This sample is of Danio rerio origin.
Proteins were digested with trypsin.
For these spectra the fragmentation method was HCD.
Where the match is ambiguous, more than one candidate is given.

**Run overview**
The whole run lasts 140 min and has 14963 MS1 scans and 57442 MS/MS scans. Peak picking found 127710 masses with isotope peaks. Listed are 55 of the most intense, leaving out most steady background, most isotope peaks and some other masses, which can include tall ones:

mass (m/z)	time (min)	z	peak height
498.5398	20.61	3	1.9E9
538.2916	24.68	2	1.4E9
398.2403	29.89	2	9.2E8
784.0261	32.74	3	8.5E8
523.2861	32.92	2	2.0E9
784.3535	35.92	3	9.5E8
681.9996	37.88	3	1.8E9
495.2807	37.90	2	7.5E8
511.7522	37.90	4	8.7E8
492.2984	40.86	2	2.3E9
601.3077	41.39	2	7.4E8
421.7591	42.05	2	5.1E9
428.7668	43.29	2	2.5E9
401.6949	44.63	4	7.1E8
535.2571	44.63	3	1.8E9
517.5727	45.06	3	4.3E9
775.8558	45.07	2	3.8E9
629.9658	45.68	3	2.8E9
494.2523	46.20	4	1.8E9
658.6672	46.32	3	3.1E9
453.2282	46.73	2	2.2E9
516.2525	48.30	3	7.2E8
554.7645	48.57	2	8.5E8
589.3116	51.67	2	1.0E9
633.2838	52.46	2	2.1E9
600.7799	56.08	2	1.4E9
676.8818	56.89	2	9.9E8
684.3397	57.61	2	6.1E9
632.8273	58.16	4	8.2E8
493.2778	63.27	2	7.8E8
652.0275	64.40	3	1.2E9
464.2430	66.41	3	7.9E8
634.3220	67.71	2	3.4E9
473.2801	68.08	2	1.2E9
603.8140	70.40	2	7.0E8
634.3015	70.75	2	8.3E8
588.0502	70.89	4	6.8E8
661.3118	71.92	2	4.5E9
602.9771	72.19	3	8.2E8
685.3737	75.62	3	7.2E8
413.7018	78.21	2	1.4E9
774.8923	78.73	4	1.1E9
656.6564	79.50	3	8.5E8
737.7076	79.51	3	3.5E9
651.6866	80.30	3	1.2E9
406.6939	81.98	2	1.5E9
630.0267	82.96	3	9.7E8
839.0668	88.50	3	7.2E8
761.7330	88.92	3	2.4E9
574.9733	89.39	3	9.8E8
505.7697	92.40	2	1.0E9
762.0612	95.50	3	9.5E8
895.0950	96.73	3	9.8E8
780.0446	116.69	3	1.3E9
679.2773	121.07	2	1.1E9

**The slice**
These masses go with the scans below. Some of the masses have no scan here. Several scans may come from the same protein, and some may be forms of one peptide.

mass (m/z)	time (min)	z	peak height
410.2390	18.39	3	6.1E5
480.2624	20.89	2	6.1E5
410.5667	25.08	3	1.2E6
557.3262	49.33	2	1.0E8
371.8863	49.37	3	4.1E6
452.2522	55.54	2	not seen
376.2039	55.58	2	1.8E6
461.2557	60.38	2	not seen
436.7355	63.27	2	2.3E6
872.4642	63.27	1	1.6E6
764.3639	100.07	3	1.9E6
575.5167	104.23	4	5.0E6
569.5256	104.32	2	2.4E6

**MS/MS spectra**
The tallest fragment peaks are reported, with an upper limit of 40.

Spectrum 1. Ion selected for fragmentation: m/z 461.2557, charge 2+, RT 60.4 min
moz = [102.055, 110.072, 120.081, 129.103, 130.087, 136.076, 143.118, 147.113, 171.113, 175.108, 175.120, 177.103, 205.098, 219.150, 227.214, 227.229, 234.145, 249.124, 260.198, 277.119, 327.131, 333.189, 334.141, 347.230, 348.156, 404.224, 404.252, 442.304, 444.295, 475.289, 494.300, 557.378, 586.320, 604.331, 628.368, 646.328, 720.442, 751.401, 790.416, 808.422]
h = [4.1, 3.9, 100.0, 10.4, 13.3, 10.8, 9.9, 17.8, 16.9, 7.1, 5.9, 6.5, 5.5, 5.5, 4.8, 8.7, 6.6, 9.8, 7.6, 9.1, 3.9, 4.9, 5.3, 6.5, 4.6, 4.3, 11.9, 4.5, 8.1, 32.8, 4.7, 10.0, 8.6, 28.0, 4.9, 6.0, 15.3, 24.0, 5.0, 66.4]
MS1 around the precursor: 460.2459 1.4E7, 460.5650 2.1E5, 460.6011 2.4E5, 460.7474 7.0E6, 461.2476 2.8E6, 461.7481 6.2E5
Assigned peaks:
ion	m/z
y1	147.113
y2	260.198
y3	347.230
y4	404.252
y5	475.289
y6	604.331
y7	751.401
y8	808.422
b2	171.113
y1-H2O	129.103
y1-NH3	130.087
y6-H2O	586.320
y8-H2O	790.416
a2	143.118
int GF-CO	177.103
int GF	205.098
int FE-CO	249.124
int FE	277.119
int GFE	334.141
int FEA	348.156
imm(E)	102.055
imm(F)	120.081
Peptide call: LGFEAGSIK, weak; or LGFEAGSLK, weak
These differ only by I and L, which have the same mass.

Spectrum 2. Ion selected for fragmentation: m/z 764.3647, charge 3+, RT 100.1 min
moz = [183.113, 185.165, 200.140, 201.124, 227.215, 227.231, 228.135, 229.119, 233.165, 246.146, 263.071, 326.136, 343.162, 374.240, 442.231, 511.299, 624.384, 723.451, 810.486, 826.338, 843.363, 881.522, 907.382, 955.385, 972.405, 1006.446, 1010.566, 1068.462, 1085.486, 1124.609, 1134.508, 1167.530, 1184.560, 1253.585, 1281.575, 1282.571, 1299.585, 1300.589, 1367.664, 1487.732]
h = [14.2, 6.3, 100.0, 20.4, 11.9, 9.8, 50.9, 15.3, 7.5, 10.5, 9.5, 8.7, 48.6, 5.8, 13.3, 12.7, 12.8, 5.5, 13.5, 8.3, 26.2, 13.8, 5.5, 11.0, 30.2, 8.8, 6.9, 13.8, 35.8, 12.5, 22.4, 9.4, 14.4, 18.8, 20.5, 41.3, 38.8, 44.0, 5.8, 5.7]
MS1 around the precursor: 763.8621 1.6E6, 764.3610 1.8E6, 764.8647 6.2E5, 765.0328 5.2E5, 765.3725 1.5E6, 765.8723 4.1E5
Assigned peaks:
ion	m/z
y3	374.240
y4	511.299
y5	624.384
y6	723.451
y7	810.486
y8	881.522
y9	1010.566
y10	1124.609
y13	1487.732
b2	229.119
b3-H2O	326.136
a2	201.124
Peptide call: VEDM[+15.9949]AELTC[+45.9877]LNEASVLHNLK, strong

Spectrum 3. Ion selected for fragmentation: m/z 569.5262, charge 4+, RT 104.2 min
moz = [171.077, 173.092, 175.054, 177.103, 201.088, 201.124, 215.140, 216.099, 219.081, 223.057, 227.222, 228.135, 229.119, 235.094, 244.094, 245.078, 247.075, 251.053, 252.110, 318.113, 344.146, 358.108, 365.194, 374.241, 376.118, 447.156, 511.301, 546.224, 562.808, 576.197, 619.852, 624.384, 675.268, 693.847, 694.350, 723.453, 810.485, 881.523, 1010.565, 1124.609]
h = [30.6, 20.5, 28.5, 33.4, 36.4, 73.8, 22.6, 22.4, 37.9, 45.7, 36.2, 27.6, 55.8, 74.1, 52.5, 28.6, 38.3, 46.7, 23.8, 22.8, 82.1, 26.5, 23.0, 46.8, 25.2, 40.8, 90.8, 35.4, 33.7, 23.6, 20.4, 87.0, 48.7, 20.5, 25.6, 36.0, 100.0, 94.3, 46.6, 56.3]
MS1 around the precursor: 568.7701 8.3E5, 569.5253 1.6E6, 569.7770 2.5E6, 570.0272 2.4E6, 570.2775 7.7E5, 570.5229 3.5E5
Against scan 2, the neutral mass is about 16.00 Da lighter. Shared peaks include scan 2's y3, y4, y5, y6, y7, y8, y9 and y10.
Assigned peaks:
ion	m/z
y3	374.241
y4	511.301
y5	624.384
y6	723.453
y7	810.485
y8	881.523
y9	1010.565
y10	1124.609
y10++	562.808
y12++	693.847
b2	229.119
b3	344.146
b5	546.224
b6	675.268
a2	201.124
int AE-CO	173.092
int AE	201.088
int LT	215.140
int NE-CO	216.099
int DM-CO	219.081
int TC[+45.9877]-CO	223.057
int LN	228.135
int NE	244.094
int ED	245.078
int DM	247.075
int TC[+45.9877]	251.053
int HN	252.110
int DMA	318.113
int EDM-H2O	358.108
int LHN	365.194
int EDM	376.118
int EDMA	447.156
y12++ isotope	694.350
Peptide call: VEDMAELTC[+45.9877]LNEASVLHNLK, strong

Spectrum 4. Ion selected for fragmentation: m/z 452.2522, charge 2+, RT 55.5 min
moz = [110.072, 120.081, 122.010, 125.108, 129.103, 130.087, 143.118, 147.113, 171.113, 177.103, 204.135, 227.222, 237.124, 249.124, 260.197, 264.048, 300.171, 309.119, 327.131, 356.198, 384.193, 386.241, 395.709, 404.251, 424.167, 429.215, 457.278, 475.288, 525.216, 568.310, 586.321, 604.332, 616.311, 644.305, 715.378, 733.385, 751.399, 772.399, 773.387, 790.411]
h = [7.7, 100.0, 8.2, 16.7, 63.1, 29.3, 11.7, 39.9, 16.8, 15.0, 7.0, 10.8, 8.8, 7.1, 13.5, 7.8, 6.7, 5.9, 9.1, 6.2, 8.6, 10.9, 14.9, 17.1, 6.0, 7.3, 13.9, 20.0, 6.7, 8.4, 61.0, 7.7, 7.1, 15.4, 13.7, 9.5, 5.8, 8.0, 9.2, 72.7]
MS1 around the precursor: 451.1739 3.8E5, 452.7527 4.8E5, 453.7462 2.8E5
Assigned peaks:
ion	m/z
y1	147.113
y2	260.197
y4	404.251
y5	475.288
y6	586.321
y7	733.385
y8	790.411
y8++	395.709
b2	171.113
b4	429.215
b7	644.305
y1-H2O	129.103
y1-NH3	130.087
y4-H2O	386.241
y5-H2O	457.278
y6-H2O	568.310
y7-H2O	715.378
y8-H2O	772.399
y8-NH3	773.387
b3-H2O	300.171
a2	143.118
a7	616.311
int E[Dehydrated]AGS	327.131
imm(F)	120.081
Peptide call: LGFE[Dehydrated]AGSIK, weak; or LGFE[Dehydrated]AGSLK, weak
These differ only by I and L, which have the same mass.

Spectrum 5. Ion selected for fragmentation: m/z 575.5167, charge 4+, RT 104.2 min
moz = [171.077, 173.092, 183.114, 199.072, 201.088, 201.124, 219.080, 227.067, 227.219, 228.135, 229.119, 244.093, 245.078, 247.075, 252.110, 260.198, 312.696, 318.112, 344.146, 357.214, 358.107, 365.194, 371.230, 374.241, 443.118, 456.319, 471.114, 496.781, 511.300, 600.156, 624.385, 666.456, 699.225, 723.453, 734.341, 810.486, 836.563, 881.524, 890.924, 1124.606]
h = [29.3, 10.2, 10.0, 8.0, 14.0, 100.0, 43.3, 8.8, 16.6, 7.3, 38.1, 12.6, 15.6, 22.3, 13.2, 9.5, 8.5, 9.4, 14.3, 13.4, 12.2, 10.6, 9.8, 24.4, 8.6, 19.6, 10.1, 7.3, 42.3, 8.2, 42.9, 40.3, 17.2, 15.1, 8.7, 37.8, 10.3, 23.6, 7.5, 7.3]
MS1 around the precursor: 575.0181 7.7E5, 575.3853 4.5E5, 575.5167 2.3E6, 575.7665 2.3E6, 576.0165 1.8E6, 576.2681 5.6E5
Assigned peaks:
ion	m/z
y2	260.198
y3	374.241
y4	511.300
y5	624.385
y5++	312.696
y6	723.453
y7	810.486
y8	881.524
y10	1124.606
b2	229.119
b3	344.146
b6	699.225
y3-NH3	357.214
y9-H2O++	496.781
a2	201.124
int EA-CO	173.092
int EA	201.088
int DM-CO	219.080
int ED-H2O	227.067
int LN	228.135
int NE	244.093
int ED	245.078
int DM	247.075
int HN	252.110
int DMA	318.112
int LHN	365.194
int ASVL	371.230
int DMAE[+23.9581]	471.114
Peptide call: VEDMAELTC[Methylthio]LNEASVLHNLK and an aluminium ion in place of three protons (+23.958 Da), position not fixed by the fragments, weak

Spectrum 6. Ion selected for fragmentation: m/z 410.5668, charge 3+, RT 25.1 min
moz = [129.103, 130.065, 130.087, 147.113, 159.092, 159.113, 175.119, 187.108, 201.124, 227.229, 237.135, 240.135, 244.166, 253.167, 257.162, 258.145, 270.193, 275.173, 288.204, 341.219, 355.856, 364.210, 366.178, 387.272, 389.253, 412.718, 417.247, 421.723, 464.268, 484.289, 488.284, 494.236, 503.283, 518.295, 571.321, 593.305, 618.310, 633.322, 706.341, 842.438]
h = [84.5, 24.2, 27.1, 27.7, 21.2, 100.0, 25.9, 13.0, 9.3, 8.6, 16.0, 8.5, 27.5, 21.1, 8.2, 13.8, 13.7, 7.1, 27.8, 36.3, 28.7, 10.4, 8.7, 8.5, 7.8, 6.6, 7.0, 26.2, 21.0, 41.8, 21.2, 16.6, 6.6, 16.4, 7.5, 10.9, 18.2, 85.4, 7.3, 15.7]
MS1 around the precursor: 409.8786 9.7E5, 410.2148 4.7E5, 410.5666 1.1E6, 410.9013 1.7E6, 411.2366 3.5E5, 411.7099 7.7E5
Assigned peaks:
ion	m/z
y1	147.113
y2	275.173
y4	503.283
y5	618.310
b2	270.193
b4	484.289
b6++	364.210
b7	842.438
b7++	421.723
y1-H2O	129.103
y1-NH3	130.087
y2-H2O	257.162
y2-NH3	258.145
b2-NH3	253.167
b7-H2O++	412.718
Peptide call: IRVN[Deamidated]KDDIQK, very strong

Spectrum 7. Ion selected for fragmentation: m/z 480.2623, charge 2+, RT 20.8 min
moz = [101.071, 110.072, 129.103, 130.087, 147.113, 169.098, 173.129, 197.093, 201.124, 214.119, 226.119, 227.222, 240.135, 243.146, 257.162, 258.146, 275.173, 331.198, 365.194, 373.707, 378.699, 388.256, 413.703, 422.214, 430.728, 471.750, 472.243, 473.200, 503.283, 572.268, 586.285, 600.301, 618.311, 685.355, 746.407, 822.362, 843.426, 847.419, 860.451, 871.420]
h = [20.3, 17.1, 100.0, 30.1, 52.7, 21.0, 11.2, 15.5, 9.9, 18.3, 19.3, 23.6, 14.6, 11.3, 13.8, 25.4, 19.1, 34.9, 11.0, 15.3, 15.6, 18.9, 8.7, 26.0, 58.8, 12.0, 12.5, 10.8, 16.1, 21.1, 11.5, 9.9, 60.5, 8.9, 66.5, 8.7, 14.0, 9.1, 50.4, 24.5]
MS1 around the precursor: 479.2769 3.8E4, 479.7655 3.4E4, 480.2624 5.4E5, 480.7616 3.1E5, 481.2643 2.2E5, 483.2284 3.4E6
Compared with scan 6, the neutral mass is about 270.17 Da lighter. Shared peaks include that scan's y1, y2, y4 and y5. Moved by the same mass: that scan's b4 to 214.119 (b2 here), b7 to 572.268 (b5 here).
Assigned peaks:
ion	m/z
y1	147.113
y2	275.173
y3	388.256
y4	503.283
y5	618.311
y6	746.407
y6++	373.707
y7	860.451
y7++	430.728
b2	214.119
b5	572.268
b6	685.355
y1-H2O	129.103
y1-NH3	130.087
y2-H2O	257.162
y2-NH3	258.146
y5-H2O	600.301
y6-NH3++	365.194
y7-NH3	843.426
y7-NH3++	422.214
b2-NH3	197.093
precursor-NH3++	471.750
int NK	243.146
int KDDI	472.243
int NKDD	473.200
imm(Q)	101.071
Peptide call: VNKDDIQK, very strong

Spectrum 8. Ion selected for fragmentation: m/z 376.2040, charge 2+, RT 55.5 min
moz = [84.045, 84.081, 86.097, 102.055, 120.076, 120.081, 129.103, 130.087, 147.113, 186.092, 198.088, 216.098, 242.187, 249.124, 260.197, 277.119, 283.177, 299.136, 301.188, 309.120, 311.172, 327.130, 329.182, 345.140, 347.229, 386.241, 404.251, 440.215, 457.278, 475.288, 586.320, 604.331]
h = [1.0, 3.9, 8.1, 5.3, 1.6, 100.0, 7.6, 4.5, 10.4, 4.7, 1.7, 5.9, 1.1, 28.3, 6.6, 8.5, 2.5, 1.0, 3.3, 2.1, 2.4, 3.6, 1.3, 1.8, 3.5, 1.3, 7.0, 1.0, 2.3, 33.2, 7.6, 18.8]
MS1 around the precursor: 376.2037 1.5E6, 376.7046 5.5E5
Assigned peaks:
ion	m/z
y1	147.113
y2	260.197
y3	347.229
y4	404.251
y5	475.288
y6	604.331
b2	277.119
y1-H2O	129.103
y1-NH3	130.087
y2-H2O	242.187
y4-H2O	386.241
y5-H2O	457.278
y6-H2O	586.320
a2	249.124
int AGS-H2O	198.088
int AGS	216.098
int AGSI	329.182
int EAGS	345.140
imm(E-H2O)	84.045
imm(K-NH3)	84.081
imm(L/I)	86.097
imm(E)	102.055
imm(F)	120.081
Peptide call: FEAGSIK, weak; or FEAGSLK, weak
These differ only by I and L, which have the same mass.

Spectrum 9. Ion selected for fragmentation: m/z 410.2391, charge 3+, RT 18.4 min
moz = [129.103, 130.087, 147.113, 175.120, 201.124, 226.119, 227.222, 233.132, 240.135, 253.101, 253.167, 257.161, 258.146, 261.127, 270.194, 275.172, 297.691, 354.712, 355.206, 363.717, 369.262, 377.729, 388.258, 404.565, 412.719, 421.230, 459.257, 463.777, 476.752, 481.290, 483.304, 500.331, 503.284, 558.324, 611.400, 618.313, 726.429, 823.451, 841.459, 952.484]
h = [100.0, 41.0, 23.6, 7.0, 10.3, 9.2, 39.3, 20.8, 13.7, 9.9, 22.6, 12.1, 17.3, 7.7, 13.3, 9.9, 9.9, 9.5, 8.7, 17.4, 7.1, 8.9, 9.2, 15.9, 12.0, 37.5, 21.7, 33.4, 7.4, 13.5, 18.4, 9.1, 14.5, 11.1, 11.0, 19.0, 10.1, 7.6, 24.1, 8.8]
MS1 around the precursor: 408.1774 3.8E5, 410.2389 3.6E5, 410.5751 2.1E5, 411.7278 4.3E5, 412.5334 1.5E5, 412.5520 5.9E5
Compared with scan 6, the neutral mass is about 0.98 Da lighter. Recurring here: scan 6's b2, y1, y2, y4 and y5. Moved by the same mass, divided by the ion's charge: scan 6's b4 to 483.304, b6++ to 363.717, b7 to 841.459, b7++ to 421.230.
Assigned peaks:
ion	m/z
y1	147.113
y2	275.172
y3	388.258
y4	503.284
y5	618.313
b2	270.194
b3	369.262
b4	483.304
b5	611.400
b6	726.429
b6++	363.717
b7	841.459
b7++	421.230
y1-H2O	129.103
y1-NH3	130.087
y2-H2O	257.161
y2-NH3	258.146
b2-NH3	253.167
b5-NH3++	297.691
b6-H2O++	354.712
b6-NH3++	355.206
b7-H2O	823.451
b7-NH3++	412.719
precursor-NH3+++	404.565
Peptide call: IRVNKDDIQK, very strong

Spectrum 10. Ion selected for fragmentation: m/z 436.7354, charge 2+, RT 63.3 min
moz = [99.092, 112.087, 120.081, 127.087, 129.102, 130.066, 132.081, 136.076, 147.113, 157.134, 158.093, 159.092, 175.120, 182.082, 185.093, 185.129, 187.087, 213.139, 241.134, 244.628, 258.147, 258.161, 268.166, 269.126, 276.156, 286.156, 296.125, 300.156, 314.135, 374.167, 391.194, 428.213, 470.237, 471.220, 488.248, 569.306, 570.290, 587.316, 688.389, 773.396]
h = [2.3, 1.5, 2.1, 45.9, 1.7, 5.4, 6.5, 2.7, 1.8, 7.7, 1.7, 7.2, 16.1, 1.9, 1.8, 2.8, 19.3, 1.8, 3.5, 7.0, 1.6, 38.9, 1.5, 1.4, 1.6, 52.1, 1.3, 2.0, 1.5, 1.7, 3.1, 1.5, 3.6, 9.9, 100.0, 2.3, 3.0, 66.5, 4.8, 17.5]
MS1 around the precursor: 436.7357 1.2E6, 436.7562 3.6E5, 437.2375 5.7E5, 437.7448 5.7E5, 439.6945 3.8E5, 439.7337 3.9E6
Assigned peaks:
ion	m/z
y1	175.120
y3	391.194
y4	488.248
y4++	244.628
y5	587.316
y6	773.396
b2	286.156
b5	569.306
y1-NH3	158.093
y3-NH3	374.167
y4-H2O	470.237
y4-NH3	471.220
y5-NH3	570.290
a2	258.161
int PS	185.093
int PSE-H2O	296.125
int PSE	314.135
imm(R-NH3)	112.087
imm(W)	159.092
Peptide call: VWVPSER, very strong

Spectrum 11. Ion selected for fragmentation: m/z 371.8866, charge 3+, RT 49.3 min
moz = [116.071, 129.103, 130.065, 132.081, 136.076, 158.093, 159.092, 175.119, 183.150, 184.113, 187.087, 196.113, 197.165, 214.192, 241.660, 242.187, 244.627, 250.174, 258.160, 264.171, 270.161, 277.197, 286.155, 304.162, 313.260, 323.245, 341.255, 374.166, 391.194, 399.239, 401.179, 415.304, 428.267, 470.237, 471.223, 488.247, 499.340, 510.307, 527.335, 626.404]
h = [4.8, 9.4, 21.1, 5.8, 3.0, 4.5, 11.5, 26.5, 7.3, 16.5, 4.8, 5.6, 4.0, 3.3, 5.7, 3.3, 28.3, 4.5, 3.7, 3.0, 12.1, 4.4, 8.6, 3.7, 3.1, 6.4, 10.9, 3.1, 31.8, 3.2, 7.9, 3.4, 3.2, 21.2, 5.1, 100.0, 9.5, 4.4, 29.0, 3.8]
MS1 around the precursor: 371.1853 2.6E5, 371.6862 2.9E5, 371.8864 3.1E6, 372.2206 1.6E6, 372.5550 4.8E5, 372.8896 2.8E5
Relative to scan 10, the neutral mass is about 241.18 Da heavier. The peaks in common include scan 10's y1, y3, y4 and y4++. Shifted by that mass: scan 10's b2 to 527.335 (b4 here).
Assigned peaks:
ion	m/z
y1	175.119
y2	304.162
y3	391.194
y4	488.247
y4++	244.627
b2	242.187
b3	341.255
b4	527.335
b4++	264.171
b5	626.404
y1-NH3	158.093
y3-NH3	374.166
y4-H2O	470.237
y4-NH3	471.223
b3-H2O	323.245
b4-NH3	510.307
a2	214.192
a3	313.260
a4	499.340
int VW-CO	258.160
int VW	286.155
int LVW	399.239
imm(W)	159.092
Peptide call: KLVWVPSER, very strong

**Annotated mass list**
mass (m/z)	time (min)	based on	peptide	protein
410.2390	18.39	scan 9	IRVNKDDIQK	myh9b
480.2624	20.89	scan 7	VNKDDIQK	myh9b
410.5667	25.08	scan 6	IRVN[Deamidated]KDDIQK	myh9b
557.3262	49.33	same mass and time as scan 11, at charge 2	KLVWVPSER	myh9b
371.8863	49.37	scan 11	KLVWVPSER	myh9b
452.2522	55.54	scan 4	LGFE[Dehydrated]AGSIK (I or L uncertain)	myh9b
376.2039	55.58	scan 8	FEAGSIK (I or L uncertain)	myh9b
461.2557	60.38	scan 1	LGFEAGSIK (I or L uncertain)	myh9b
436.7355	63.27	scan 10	VWVPSER	myh9b
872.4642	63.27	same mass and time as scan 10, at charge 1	VWVPSER	myh9b
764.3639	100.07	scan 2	VEDM[+15.9949]AELTC[+45.9877]LNEASVLHNLK	myh9b
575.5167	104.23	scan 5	VEDMAELTC[Methylthio]LNEASVLHNLK, carrying an aluminium ion in place of three protons (+23.958 Da) at an undetermined site (only a guess)	myh9b, if the peptide is right
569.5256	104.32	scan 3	VEDMAELTC[+45.9877]LNEASVLHNLK	myh9b

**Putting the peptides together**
- Scans 1, 2, 3, 4, 6, 7, 8, 9, 10 and 11: 7 peptides of Myosin-9 isoform X1 (myh9b, A0AC58J082). These scans cover residues 28-45, 63-72 and 81-100 of its 1960 residues. Scan 5 may belong here too.